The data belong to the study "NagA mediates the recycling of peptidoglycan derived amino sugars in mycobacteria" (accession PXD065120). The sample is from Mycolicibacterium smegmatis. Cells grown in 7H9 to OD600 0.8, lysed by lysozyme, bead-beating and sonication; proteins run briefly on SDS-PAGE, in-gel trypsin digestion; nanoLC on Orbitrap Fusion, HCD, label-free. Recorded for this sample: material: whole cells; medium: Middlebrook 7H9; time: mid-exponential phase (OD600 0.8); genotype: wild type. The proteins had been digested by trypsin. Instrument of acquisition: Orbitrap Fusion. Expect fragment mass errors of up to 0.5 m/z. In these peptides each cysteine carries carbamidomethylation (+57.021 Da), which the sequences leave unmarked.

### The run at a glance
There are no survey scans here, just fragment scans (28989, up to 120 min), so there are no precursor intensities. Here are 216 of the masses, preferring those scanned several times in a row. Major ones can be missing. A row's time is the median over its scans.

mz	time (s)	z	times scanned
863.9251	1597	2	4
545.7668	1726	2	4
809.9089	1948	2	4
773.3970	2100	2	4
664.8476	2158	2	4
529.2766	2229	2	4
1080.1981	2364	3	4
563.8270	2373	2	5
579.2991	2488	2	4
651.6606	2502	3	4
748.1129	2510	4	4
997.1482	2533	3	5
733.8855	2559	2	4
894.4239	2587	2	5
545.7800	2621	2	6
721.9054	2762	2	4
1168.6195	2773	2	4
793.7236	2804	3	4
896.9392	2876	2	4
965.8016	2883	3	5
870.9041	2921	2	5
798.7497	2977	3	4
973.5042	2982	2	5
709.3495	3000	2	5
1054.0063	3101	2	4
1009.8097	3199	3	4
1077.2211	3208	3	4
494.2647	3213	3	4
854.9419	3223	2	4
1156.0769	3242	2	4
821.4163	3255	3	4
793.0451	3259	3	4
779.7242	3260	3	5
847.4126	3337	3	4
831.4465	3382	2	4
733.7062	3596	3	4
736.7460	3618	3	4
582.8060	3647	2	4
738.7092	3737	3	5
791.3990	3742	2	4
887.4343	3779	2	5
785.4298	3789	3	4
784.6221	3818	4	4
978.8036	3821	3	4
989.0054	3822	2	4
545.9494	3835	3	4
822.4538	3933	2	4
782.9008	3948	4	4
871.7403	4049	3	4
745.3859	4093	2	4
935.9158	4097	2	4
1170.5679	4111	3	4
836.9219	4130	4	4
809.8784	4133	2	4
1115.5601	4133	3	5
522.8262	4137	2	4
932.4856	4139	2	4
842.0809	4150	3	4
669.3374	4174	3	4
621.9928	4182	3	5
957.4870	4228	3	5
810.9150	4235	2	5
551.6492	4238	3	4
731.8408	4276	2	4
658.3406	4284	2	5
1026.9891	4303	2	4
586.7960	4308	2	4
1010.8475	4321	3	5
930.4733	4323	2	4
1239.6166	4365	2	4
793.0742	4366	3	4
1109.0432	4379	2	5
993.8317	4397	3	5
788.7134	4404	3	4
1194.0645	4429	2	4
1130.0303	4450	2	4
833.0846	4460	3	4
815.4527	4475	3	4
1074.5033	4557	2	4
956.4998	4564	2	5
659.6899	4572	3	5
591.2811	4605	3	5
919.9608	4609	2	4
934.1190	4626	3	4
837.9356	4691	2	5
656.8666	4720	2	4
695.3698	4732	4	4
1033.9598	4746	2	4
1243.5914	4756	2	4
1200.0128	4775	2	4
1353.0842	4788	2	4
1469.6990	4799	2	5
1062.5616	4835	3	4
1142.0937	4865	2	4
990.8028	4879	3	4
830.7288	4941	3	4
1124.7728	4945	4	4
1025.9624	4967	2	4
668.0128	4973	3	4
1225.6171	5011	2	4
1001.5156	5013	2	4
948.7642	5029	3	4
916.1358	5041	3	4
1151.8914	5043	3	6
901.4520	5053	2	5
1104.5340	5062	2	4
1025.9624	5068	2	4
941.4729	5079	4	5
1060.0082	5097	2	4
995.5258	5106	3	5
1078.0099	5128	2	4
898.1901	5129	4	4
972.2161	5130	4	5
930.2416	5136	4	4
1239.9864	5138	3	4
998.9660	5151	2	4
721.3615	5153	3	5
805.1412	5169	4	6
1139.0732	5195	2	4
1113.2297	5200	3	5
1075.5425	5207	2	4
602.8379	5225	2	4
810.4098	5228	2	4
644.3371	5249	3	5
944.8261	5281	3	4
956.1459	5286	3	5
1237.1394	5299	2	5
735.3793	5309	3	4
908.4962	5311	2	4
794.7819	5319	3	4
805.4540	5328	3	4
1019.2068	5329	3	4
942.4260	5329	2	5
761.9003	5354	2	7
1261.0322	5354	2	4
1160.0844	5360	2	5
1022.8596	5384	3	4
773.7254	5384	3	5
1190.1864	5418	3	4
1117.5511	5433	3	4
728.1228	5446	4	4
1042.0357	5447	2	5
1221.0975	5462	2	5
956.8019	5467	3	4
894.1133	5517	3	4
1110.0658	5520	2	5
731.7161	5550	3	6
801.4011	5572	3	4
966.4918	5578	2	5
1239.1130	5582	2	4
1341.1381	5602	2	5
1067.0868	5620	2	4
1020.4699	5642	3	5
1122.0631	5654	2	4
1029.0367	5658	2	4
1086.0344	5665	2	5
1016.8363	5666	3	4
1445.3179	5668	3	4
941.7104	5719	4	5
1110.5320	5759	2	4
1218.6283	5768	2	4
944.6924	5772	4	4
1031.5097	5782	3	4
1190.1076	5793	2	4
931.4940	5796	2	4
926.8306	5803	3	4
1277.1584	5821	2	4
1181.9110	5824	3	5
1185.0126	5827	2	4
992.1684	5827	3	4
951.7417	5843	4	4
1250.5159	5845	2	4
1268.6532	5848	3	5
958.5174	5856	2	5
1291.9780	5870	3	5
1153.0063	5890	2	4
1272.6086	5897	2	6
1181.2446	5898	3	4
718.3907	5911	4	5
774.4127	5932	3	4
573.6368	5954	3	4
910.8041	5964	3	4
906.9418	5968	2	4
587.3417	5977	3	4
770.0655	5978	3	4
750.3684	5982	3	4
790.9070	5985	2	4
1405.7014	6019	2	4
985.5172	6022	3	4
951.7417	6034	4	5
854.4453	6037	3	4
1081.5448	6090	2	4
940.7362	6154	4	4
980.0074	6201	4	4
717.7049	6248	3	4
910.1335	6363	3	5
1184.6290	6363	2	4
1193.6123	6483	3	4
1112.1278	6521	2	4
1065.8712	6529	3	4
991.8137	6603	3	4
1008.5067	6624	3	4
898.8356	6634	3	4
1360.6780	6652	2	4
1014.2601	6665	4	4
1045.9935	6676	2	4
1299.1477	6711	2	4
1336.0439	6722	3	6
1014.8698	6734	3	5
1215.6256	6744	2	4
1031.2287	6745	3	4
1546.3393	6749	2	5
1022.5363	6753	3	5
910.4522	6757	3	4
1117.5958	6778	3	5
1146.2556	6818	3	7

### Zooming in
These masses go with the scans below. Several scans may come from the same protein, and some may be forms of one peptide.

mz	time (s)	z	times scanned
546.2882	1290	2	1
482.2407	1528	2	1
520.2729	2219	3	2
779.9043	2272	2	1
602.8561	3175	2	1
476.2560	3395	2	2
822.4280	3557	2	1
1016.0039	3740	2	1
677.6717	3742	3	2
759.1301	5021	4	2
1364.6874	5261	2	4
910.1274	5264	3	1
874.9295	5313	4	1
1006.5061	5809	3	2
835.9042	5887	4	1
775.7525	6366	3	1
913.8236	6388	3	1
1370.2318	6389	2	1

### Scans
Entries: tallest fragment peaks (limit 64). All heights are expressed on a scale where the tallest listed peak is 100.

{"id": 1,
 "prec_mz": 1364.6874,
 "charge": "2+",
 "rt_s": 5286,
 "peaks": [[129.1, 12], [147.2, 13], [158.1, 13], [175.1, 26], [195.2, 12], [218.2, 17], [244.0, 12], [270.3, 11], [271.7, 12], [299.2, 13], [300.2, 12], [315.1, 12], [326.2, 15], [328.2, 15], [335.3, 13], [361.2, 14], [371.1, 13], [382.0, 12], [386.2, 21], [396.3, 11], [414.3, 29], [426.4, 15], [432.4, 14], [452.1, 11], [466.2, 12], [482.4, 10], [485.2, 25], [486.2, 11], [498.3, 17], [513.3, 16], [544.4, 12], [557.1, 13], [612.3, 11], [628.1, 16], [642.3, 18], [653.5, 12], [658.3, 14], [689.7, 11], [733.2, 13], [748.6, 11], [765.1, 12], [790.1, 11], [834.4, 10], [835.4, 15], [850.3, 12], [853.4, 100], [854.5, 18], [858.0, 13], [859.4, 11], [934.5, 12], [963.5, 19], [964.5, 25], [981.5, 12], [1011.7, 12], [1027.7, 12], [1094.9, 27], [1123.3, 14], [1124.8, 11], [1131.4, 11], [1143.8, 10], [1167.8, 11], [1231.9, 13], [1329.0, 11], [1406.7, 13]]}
Possible peptides:
  AGEGVVNPDGTLTAGPVVLQPEEYTSK	highly likely
Source protein: Isoleucine--tRNA ligase (ileS, A0QX46)
Identified fragments: 129.1 b2, 147.2 y1, 315.1 b4, 335.3 y3, 386.2 a5, 396.3 b5-H2O, 414.3 b5, 498.3 y4, 513.3 b6, 835.4 y7-H2O, 853.4 y7, 854.5 y7 isotope, 963.5 y8-H2O, 964.5 y8-NH3, 981.5 y8

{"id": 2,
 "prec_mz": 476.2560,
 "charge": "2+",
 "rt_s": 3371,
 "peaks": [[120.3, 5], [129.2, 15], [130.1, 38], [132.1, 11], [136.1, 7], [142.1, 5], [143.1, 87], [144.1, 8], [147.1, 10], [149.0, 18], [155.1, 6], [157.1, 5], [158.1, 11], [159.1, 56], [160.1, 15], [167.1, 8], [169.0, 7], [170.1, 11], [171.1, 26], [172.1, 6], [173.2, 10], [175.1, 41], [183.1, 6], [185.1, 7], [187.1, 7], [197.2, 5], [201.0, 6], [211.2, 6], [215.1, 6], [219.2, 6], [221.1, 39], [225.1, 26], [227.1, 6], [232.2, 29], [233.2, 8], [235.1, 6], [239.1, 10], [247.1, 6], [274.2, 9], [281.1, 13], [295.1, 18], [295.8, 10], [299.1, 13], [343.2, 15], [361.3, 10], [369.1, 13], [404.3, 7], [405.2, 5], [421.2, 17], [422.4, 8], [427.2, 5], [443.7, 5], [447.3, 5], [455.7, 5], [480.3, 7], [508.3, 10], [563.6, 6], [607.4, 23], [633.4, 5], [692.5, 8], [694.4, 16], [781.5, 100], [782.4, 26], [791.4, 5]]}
Possible peptides:
  AVSSWFVR	almost certain
Source protein: Isoleucine--tRNA ligase (ileS, A0QX46)
Identified fragments: 120.3 imm(F), 143.1 a2, 157.1 y1-H2O, 158.1 y1-NH3, 159.1 imm(W), 171.1 b2, 175.1 y1, 274.2 y2, 404.3 y3-NH3, 421.2 y3, 607.4 y4, 694.4 y5, 781.5 y6, 782.4 y6 isotope

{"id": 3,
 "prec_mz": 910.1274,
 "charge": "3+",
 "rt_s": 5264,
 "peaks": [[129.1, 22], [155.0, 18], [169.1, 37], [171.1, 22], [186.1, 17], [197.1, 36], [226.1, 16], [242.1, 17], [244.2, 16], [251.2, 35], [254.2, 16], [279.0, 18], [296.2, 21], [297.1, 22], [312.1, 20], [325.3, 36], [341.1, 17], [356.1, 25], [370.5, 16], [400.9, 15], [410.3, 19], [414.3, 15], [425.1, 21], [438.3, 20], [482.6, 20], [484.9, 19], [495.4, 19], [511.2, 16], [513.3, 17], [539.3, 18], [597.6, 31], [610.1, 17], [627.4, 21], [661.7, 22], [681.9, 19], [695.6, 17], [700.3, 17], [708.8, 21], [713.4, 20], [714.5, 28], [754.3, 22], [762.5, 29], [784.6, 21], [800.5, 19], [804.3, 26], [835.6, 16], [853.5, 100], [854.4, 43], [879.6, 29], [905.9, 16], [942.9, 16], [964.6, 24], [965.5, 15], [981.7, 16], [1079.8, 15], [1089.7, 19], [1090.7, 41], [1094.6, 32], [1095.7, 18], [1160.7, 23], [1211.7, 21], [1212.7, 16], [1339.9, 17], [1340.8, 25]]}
Same neutral mass as scan 1, at another charge and at about the same time. Recurring here: scan 1's b2, b5, b6, y7 and y8.
Possible peptides:
  AGEGVVNPDGTLTAGPVVLQPEEYTSK	highly likely
Source protein: Isoleucine--tRNA ligase (ileS, A0QX46)
Identified fragments: 129.1 b2, 297.1 b4-H2O, 414.3 b5, 495.4 b6-H2O, 513.3 b6, 597.6 b13-H2O^2+ or y10^2+, 627.4 y5 or b7, 695.6 y12^2+, 853.5 y7, 854.4 y7 isotope, 981.7 y8, 1094.6 y9, 1095.7 y9 isotope, 1211.7 b13, 1212.7 b13 isotope, 1339.9 b15

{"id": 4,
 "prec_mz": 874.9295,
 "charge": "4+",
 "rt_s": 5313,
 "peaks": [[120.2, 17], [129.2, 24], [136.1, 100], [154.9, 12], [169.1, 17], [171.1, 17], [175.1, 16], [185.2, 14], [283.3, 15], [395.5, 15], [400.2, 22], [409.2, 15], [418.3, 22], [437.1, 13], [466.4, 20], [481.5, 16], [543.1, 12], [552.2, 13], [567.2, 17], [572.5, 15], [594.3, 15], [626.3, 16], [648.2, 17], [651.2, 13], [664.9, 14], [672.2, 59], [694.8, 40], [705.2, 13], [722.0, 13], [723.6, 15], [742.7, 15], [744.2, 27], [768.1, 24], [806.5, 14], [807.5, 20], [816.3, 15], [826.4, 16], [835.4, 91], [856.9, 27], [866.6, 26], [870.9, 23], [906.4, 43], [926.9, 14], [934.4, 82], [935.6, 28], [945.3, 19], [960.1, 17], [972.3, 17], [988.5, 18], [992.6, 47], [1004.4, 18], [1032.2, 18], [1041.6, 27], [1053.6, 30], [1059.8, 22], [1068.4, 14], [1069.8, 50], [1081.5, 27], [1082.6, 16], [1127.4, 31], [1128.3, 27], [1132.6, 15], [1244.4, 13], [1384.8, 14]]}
Possible peptides:
  REGAEEYVFYDGPPFANGLPHYGHLLTGYVK	almost certain
Source protein: Isoleucine--tRNA ligase (ileS, A0QX46)
Identified fragments: 120.2 imm(F), 129.2 a1 or y1-H2O, 136.1 imm(Y), 409.2 y3, 418.3 b7^2+, 466.4 y4, 567.2 y5, 672.2 b6, 694.8 y19^3+, 835.4 b7, 934.4 b8, 935.6 b8 isotope, 992.6 y18^2+, 1032.2 y19-H2O^2+, 1069.8 y20^2+, 1081.5 b9, 1082.6 b9 isotope, 1127.4 y21^2+, 1384.8 y12

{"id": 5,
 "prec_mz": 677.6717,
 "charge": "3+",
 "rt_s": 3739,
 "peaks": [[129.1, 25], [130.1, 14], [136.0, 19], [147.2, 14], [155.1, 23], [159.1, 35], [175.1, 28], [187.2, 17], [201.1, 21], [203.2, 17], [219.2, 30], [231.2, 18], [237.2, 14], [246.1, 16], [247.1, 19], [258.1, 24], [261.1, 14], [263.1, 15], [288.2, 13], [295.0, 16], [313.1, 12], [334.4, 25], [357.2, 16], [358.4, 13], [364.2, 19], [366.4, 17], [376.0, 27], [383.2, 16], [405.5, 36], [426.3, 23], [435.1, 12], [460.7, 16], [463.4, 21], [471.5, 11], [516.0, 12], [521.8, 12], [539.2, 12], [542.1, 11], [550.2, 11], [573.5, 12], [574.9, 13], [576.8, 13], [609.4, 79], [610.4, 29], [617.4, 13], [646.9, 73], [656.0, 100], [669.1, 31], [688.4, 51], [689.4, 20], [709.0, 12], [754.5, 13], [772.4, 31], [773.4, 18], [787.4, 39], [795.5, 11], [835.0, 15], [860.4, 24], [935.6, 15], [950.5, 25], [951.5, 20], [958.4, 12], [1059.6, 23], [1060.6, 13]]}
Possible peptides:
  M(ox)VELNQQITWYPEHVK	almost certain
Source protein: Isoleucine--tRNA ligase (ileS, A0QX46)
Identified fragments: 129.1 y1-H2O, 136.0 imm(Y), 147.2 y1, 159.1 imm(W), 219.2 a2, 246.1 y2, 247.1 b2, 376.0 b3, 383.2 y3, 609.4 y5, 610.4 y5 isotope, 772.4 y6, 773.4 y6 isotope, 958.4 y7, 1059.6 y8, 1060.6 y8 isotope

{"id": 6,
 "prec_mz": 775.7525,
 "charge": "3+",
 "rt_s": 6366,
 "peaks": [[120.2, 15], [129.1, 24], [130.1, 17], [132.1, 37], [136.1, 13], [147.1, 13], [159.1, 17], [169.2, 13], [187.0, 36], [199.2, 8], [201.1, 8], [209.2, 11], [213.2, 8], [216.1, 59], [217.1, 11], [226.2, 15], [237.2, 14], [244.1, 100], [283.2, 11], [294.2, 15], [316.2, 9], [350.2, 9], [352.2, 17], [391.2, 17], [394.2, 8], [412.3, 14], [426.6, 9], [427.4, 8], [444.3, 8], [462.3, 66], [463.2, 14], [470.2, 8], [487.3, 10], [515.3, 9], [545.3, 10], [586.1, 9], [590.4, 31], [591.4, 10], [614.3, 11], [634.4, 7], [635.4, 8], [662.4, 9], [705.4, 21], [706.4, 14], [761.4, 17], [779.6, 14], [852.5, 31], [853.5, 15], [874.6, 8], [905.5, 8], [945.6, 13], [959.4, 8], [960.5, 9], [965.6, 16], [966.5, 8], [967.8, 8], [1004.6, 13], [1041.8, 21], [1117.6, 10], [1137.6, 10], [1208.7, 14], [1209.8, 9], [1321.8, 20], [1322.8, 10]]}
Possible peptides:
  GWFYTLHVLATALFDKPAFK	almost certain
Source protein: Isoleucine--tRNA ligase (ileS, A0QX46)
Identified fragments: 120.2 imm(F), 129.1 y1-H2O, 136.1 imm(Y), 147.1 y1, 159.1 imm(W), 216.1 a2, 226.2 b2-H2O, 244.1 b2, 294.2 y2, 391.2 b3, 444.3 y4-H2O or b7-H2O^2+, 462.3 y4, 463.2 y4 isotope, 590.4 y5, 591.4 y5 isotope, 705.4 y6, 779.6 y14^2+, 852.5 y7, 853.5 y7 isotope, 905.5 b7, 965.6 y8, 966.5 y8 isotope, 1004.6 b8, 1041.8 y18^2+, 1117.6 b9, 1137.6 y10, 1208.7 y11, 1209.8 y11 isotope, 1321.8 y12, 1322.8 y12 isotope

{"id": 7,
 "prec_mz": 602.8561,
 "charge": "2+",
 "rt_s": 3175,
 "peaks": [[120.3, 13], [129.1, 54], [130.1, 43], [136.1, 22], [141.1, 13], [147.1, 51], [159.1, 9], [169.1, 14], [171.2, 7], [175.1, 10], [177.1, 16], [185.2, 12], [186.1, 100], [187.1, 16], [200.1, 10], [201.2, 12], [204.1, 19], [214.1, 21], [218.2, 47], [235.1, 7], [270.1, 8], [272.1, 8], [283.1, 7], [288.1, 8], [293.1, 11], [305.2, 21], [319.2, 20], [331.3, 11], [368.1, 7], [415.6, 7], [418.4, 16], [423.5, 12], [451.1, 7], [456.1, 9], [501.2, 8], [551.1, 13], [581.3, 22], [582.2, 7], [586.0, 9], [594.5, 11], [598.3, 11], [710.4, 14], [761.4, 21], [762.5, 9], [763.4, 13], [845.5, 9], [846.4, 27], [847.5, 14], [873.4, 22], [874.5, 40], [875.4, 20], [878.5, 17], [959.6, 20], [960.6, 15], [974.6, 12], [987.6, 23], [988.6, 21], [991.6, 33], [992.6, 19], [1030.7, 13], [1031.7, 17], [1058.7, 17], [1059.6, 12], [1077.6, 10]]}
Possible peptides:
  NVLDRYILAK	almost certain
Source protein: Isoleucine--tRNA ligase (ileS, A0QX46)
Identified fragments: 129.1 y1-H2O, 136.1 imm(Y), 147.1 y1, 186.1 a2, 200.1 y2-H2O, 201.2 y2-NH3, 214.1 b2, 218.2 y2, 331.3 y3, 581.3 b5-NH3, 582.2 b5-NH3 isotope, 598.3 b5, 761.4 b6, 762.5 b6 isotope, 763.4 y6, 874.5 b7, 875.4 b7 isotope, 878.5 y7, 959.6 a8, 974.6 y8-NH3, 987.6 b8, 991.6 y8, 992.6 y8 isotope, 1030.7 a9, 1058.7 b9, 1059.6 b9 isotope

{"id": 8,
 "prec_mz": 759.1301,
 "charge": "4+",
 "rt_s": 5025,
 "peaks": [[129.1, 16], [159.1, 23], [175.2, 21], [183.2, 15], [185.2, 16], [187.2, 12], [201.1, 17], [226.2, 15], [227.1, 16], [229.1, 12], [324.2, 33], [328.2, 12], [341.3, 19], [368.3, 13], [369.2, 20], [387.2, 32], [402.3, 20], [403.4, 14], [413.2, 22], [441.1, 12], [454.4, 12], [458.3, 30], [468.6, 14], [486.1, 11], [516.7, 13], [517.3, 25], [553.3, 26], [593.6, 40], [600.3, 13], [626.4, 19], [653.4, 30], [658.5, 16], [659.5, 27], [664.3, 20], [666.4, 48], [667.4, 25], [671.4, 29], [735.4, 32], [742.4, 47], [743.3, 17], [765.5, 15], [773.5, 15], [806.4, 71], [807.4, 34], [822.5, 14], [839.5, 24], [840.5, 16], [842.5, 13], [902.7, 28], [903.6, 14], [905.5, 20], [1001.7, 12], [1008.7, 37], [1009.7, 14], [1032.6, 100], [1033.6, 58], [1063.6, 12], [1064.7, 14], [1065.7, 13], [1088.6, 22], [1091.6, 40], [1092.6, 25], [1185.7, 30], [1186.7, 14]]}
Possible peptides:
  SVHLTDWPEADVLPKDPDLVAAM(ox)DQVR	almost certain
Source protein: Isoleucine--tRNA ligase (ileS, A0QX46)
Identified fragments: 159.1 imm(W), 175.2 y1, 187.2 b2, 324.2 b3, 368.3 y6^2+, 402.3 y3, 517.3 y4, 626.4 b11^2+, 653.4 b6, 664.3 y5, 735.4 y6, 806.4 y7, 807.4 y7 isotope, 839.5 b7, 840.5 b7 isotope, 842.5 y15^2+, 902.7 b16^2+, 905.5 y8, 1008.7 b18^2+, 1185.7 b22^2+

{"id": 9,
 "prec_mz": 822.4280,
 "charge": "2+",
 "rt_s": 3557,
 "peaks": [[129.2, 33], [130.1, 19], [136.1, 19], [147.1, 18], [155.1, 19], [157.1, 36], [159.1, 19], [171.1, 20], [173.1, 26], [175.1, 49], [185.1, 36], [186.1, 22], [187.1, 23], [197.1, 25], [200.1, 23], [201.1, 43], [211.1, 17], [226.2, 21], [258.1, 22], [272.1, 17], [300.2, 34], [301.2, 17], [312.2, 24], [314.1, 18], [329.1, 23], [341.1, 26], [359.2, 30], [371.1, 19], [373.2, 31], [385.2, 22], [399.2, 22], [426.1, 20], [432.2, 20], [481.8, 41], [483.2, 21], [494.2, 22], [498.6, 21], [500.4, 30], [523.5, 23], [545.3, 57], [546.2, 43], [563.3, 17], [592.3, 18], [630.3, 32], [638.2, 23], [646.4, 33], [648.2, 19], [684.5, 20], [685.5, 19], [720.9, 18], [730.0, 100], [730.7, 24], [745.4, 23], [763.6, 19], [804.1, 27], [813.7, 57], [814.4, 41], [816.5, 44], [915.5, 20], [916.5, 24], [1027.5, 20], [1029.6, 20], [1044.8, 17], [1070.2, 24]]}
Possible peptides:
  ATADAADIVAVTPVDSK	almost certain
Source protein: Isoleucine--tRNA ligase (ileS, A0QX46)
Identified fragments: 129.2 y1-H2O, 147.1 y1, 155.1 b2-H2O, 173.1 b2, 226.2 b3-H2O, 341.1 b4-H2O, 359.2 b4, 483.2 b6-H2O, 545.3 y5, 646.4 y6, 745.4 y7, 813.7 prec-H2O^2+, 816.5 y8, 915.5 y9

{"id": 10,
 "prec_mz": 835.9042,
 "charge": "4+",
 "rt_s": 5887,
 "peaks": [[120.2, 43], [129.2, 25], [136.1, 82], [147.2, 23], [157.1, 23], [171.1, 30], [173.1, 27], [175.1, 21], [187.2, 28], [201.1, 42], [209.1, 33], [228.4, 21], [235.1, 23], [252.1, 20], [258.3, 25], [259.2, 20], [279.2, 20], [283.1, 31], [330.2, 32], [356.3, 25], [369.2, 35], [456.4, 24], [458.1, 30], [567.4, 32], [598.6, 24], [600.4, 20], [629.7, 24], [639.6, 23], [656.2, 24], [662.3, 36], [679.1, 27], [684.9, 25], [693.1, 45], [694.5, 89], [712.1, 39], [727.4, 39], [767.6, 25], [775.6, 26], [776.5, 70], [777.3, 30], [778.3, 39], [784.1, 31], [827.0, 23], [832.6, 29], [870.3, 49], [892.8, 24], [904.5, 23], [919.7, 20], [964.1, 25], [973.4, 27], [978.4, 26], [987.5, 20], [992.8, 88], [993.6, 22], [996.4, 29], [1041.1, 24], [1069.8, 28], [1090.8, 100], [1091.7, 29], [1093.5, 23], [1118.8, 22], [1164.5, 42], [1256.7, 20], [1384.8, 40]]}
Relative to scan 4, this peptide measures about 156.10 Da lighter. Shared peaks include scan 4's y5, y12, y18^2+, y19^3+ and y20^2+. Moved by the same mass: that scan's b8 to 778.3 (b7 here).
Possible peptides:
  EGAEEYVFYDGPPFANGLPHYGHLLTGYVK	highly likely
Source protein: Isoleucine--tRNA ligase (ileS, A0QX46)
Identified fragments: 120.2 imm(F), 129.2 y1-H2O, 136.1 imm(Y), 147.2 y1, 187.2 b2, 258.3 b3, 369.2 b4-H2O, 567.4 y5, 662.3 y18^3+, 693.1 y12^2+, 694.5 y19^3+, 775.6 y7-H2O, 778.3 b7, 870.3 y16^2+, 978.4 b27^3+, 987.5 y9, 992.8 y18^2+, 1041.1 y19^2+, 1069.8 y20^2+, 1384.8 y12

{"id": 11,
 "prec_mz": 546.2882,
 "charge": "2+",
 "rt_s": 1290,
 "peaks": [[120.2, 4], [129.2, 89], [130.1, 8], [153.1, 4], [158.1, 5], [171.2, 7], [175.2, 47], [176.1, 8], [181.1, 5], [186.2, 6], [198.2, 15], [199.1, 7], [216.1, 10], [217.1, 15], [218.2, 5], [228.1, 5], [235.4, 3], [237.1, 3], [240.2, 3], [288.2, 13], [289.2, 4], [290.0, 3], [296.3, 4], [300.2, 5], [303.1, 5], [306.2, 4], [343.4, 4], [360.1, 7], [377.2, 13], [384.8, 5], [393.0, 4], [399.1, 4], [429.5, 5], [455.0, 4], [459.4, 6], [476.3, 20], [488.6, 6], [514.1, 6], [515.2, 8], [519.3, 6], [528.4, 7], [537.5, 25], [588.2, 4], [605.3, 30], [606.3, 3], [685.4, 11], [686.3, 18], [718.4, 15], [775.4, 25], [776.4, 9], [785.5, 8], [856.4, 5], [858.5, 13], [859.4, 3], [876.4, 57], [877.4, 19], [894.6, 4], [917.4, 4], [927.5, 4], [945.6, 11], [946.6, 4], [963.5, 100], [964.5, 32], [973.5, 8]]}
Possible peptides:
  KSTGLEVSDR	almost certain
Source protein: Isoleucine--tRNA ligase (ileS, A0QX46)
Identified fragments: 158.1 y1-NH3, 175.2 y1, 198.2 b2-H2O, 216.1 b2, 300.2 b3-NH3, 377.2 y3, 476.3 y4, 537.5 prec-H2O^2+, 605.3 y5, 606.3 y5 isotope, 718.4 y6, 775.4 y7, 776.4 y7 isotope, 785.5 b8-NH3, 858.5 y8-H2O, 876.4 y8, 877.4 y8 isotope, 917.4 b9, 945.6 y9-H2O, 946.6 y9-H2O isotope, 963.5 y9, 964.5 y9 isotope

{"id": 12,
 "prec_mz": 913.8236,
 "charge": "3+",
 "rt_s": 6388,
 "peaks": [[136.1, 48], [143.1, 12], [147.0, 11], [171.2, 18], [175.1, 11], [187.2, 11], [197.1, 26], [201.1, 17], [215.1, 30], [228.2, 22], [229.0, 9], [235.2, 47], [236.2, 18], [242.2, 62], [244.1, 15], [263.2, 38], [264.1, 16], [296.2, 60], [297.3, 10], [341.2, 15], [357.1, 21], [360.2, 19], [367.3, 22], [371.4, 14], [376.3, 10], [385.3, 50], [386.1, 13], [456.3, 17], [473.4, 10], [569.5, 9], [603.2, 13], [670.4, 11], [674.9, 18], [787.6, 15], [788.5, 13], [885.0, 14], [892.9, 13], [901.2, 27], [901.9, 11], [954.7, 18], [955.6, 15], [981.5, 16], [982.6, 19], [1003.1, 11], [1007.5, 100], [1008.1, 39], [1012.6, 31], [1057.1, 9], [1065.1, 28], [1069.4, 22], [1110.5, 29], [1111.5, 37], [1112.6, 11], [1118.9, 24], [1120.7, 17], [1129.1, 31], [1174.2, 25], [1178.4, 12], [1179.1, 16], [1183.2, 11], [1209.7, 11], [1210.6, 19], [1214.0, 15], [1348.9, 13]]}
Possible peptides:
  LTVAVQDPDSLRPFADLIADELNVK	highly likely
Source protein: Isoleucine--tRNA ligase (ileS, A0QX46)
Identified fragments: 147.0 y1, 187.2 a2, 197.1 b2-H2O, 215.1 b2, 296.2 b3-H2O, 360.2 y3, 367.3 b4-H2O, 385.3 b4, 386.1 b4 isotope, 456.3 y4-NH3 or a5, 473.4 y4, 901.2 y16^2+ or y8, 1003.1 b19-H2O^2+, 1007.5 y18^2+, 1069.4 b20^2+, 1111.5 y10-H2O or a11, 1178.4 y21^2+, 1214.0 y22^2+

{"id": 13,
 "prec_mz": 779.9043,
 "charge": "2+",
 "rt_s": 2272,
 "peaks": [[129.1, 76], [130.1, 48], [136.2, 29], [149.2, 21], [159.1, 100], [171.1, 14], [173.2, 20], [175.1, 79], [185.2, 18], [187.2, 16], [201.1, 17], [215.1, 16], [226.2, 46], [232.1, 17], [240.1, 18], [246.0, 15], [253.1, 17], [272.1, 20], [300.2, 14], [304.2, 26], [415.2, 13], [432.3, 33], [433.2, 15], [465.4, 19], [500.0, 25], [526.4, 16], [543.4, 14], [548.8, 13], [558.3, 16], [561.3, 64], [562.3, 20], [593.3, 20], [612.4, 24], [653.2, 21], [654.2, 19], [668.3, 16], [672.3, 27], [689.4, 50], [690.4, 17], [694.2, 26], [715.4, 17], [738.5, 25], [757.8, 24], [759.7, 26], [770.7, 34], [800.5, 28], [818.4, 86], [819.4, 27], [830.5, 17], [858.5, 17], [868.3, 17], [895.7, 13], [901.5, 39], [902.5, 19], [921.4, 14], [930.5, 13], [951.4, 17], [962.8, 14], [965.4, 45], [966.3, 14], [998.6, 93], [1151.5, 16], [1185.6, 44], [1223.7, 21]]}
Possible peptides:
  TAYPKPAAPNFPER	almost certain
Source protein: Isoleucine--tRNA ligase (ileS, A0QX46)
Identified fragments: 136.2 imm(Y), 173.2 b2, 175.1 y1, 304.2 y2, 415.2 b4-H2O, 433.2 b4, 500.0 y9^2+, 543.4 b5-H2O, 561.3 b5, 562.3 b5 isotope, 612.4 y11^2+, 694.2 y12^2+, 770.7 prec-H2O^2+, 800.5 b8, 830.5 y7, 901.5 y8, 902.5 y8 isotope, 998.6 y9, 1223.7 y11

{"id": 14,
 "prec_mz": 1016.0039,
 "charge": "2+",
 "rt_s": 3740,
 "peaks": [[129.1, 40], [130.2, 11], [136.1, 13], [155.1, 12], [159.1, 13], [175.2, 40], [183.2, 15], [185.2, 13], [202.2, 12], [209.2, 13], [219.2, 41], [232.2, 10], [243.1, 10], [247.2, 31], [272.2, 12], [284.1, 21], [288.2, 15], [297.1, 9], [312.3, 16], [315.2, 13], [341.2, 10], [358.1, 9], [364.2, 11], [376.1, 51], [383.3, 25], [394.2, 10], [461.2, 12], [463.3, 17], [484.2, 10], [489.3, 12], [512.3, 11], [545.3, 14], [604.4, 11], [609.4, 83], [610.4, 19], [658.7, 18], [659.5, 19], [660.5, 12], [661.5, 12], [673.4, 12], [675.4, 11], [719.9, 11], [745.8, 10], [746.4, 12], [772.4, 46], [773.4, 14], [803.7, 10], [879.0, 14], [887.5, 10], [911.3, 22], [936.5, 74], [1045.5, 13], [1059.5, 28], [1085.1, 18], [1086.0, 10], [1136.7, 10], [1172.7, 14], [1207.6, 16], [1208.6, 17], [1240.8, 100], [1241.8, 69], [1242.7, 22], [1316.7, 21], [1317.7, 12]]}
The same neutral mass as scan 5, in a different charge state and at about the same time. The peaks in common include that scan's b2, b3, y3, y5, y6 and y8.
Possible peptides:
  M(ox)VELNQQITWYPEHVK	almost certain
Source protein: Isoleucine--tRNA ligase (ileS, A0QX46)
Identified fragments: 129.1 y1-H2O, 136.1 imm(Y), 159.1 imm(W), 219.2 a2, 247.2 b2, 358.1 b3-H2O, 376.1 b3, 383.3 y3, 461.2 a4, 489.3 b4, 512.3 y4, 609.4 y5, 610.4 y5 isotope, 772.4 y6, 773.4 y6 isotope, 1045.5 a9, 1059.5 y8, 1172.7 y9

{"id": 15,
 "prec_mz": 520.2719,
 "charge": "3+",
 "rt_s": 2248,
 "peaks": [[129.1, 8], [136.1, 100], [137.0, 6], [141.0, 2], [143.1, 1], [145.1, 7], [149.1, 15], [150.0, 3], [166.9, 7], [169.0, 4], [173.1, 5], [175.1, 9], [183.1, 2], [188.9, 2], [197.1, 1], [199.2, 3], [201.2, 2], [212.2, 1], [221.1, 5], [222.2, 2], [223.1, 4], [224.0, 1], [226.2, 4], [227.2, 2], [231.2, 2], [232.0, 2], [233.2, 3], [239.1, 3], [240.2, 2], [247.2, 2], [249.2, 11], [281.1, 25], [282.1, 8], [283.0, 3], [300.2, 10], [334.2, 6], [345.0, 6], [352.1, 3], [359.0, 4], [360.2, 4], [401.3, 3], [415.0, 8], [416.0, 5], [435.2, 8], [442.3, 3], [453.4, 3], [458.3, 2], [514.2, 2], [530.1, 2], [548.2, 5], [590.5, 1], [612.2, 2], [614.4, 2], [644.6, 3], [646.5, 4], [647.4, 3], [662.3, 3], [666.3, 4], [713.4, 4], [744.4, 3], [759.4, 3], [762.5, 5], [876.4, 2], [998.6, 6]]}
Same neutral mass as scan 13, at another charge and at about the same time. Shared peaks include scan 13's b2, y1 and y9.
Possible peptides:
  TAYPKPAAPNFPER	almost certain
Source protein: Isoleucine--tRNA ligase (ileS, A0QX46)
Identified fragments: 136.1 imm(Y), 145.1 a2, 173.1 b2, 175.1 y1, 281.1 b5^2+, 401.3 y3, 548.2 y4, 662.3 y5, 759.4 y6, 998.6 y9

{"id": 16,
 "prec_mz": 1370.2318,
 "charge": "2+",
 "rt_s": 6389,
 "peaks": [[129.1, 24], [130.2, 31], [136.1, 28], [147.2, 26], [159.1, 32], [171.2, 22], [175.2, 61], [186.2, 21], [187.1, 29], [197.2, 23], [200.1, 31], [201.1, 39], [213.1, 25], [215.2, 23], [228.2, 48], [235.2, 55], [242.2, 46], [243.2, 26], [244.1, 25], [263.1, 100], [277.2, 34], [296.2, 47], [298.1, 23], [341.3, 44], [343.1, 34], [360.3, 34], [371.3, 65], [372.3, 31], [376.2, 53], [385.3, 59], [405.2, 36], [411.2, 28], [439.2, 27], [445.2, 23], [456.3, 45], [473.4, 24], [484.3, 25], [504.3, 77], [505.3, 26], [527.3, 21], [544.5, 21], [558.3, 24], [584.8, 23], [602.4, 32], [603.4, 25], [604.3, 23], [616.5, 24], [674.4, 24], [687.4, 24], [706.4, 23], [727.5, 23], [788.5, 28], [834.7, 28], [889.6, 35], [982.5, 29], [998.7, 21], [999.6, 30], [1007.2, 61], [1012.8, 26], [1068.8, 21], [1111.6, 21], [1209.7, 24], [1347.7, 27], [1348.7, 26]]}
The same neutral mass as scan 12, at another charge and at about the same time. Shared peaks include scan 12's b2, b4, y1, y3, y4 and y18^2+.
Possible peptides:
  LTVAVQDPDSLRPFADLIADELNVK	highly likely
Source protein: Isoleucine--tRNA ligase (ileS, A0QX46)
Identified fragments: 129.1 y1-H2O, 147.2 y1, 187.1 a2, 197.2 b2-H2O, 215.2 b2, 228.2 y2-H2O, 296.2 b3-H2O, 360.3 y3, 385.3 b4, 456.3 a5 or y4-NH3, 473.4 y4, 484.3 b5, 602.4 y5, 674.4 y12^2+, 727.5 b7, 788.5 y7, 1007.2 y18^2+, 1111.6 a11 or y10-H2O, 1347.7 y12, 1348.7 y12 isotope

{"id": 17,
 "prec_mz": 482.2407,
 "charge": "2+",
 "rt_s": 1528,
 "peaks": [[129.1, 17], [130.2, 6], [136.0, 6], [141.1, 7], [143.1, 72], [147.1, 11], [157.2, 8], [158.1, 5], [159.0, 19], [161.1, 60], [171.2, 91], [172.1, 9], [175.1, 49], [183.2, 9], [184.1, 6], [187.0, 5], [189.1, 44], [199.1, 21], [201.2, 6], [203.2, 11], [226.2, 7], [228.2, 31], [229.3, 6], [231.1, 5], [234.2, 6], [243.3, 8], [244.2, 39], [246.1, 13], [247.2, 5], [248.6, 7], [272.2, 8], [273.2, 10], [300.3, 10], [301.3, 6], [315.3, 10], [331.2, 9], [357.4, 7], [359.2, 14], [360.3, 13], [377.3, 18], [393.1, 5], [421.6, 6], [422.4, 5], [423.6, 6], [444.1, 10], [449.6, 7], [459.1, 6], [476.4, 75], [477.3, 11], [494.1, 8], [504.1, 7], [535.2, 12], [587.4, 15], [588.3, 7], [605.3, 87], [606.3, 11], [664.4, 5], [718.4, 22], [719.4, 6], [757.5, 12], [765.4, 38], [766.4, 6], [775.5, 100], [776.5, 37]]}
Compared with scan 11, the neutral mass is about 128.09 Da lighter. Recurring here: scan 11's y1, y3, y4, y5, y6 and y7.
Possible peptides:
  STGLEVSDR	almost certain
Source protein: Isoleucine--tRNA ligase (ileS, A0QX46)
Identified fragments: 157.2 y1-H2O, 161.1 a2, 171.2 b2-H2O, 175.1 y1, 189.1 b2, 228.2 b3-H2O, 246.1 b3, 272.2 y2-H2O, 273.2 y2-NH3, 359.2 b4, 377.3 y3, 476.4 y4, 477.3 y4 isotope, 587.4 b6, 605.3 y5, 606.3 y5 isotope, 718.4 y6, 719.4 y6 isotope, 757.5 y7-H2O, 775.5 y7, 776.5 y7 isotope

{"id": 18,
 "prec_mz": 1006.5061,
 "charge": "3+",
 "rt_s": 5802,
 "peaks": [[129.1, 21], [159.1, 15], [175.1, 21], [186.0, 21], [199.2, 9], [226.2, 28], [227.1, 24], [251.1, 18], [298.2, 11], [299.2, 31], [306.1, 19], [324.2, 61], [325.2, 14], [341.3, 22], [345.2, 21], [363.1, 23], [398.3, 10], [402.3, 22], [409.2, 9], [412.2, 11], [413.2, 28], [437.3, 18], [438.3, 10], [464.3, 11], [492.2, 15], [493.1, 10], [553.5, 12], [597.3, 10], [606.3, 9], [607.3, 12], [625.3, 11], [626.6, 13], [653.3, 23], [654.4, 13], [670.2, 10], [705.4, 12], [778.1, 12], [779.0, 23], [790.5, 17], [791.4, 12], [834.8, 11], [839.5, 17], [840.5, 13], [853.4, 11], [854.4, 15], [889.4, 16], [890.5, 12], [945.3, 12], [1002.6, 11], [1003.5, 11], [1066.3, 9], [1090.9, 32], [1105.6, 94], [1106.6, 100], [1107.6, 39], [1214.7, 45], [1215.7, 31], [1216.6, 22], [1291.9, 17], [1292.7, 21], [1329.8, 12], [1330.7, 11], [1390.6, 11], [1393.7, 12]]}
Against scan 8, this peptide measures about 15.99 Da lighter. Shared peaks include scan 8's b3, b6, b7, b11^2+, y1 and y3. Moved by the same mass: that scan's y7 to 790.5, y8 to 889.4.
Possible peptides:
  SVHLTDWPEADVLPKDPDLVAAMDQVR	almost certain
Source protein: Isoleucine--tRNA ligase (ileS, A0QX46)
Identified fragments: 159.1 imm(W), 175.1 y1, 306.1 b3-H2O, 324.2 b3, 402.3 y3, 437.3 b4, 626.6 b11^2+, 653.3 b6, 778.1 y14^2+, 790.5 y7, 834.8 y15^2+ or b23^3+, 839.5 b7, 889.4 y8, 1002.6 y9, 1105.6 b20-H2O^2+, 1214.7 y11, 1215.7 y11 isotope, 1329.8 y12, 1330.7 y12 isotope

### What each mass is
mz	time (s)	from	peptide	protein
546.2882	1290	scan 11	KSTGLEVSDR	ileS
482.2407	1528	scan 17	STGLEVSDR	ileS
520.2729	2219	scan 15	TAYPKPAAPNFPER	ileS
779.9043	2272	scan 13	TAYPKPAAPNFPER	ileS
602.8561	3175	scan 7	NVLDRYILAK	ileS
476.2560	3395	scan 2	AVSSWFVR	ileS
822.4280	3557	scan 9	ATADAADIVAVTPVDSK	ileS
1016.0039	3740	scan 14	M(ox)VELNQQITWYPEHVK	ileS
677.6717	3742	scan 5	M(ox)VELNQQITWYPEHVK	ileS
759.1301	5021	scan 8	SVHLTDWPEADVLPKDPDLVAAM(ox)DQVR	ileS
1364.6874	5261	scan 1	AGEGVVNPDGTLTAGPVVLQPEEYTSK	ileS
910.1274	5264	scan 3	AGEGVVNPDGTLTAGPVVLQPEEYTSK	ileS
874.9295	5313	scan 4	REGAEEYVFYDGPPFANGLPHYGHLLTGYVK	ileS
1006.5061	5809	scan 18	SVHLTDWPEADVLPKDPDLVAAMDQVR	ileS
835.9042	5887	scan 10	EGAEEYVFYDGPPFANGLPHYGHLLTGYVK	ileS
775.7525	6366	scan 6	GWFYTLHVLATALFDKPAFK	ileS
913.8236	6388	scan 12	LTVAVQDPDSLRPFADLIADELNVK	ileS
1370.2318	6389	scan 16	LTVAVQDPDSLRPFADLIADELNVK	ileS

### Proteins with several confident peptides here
- Scans 1, 2, 3, 4, 5, 6, 7, 8, 9, 10, 11, 12, 13, 14, 15, 16, 17 and 18: 13 peptides of Isoleucine--tRNA ligase (ileS, A0QX46). These scans cover residues 2-15, 36-66, 338-354, 418-425, 433-448, 584-603, 697-706, 791-817, 841-865, 905-931 and 978-987 of its 1040 residues.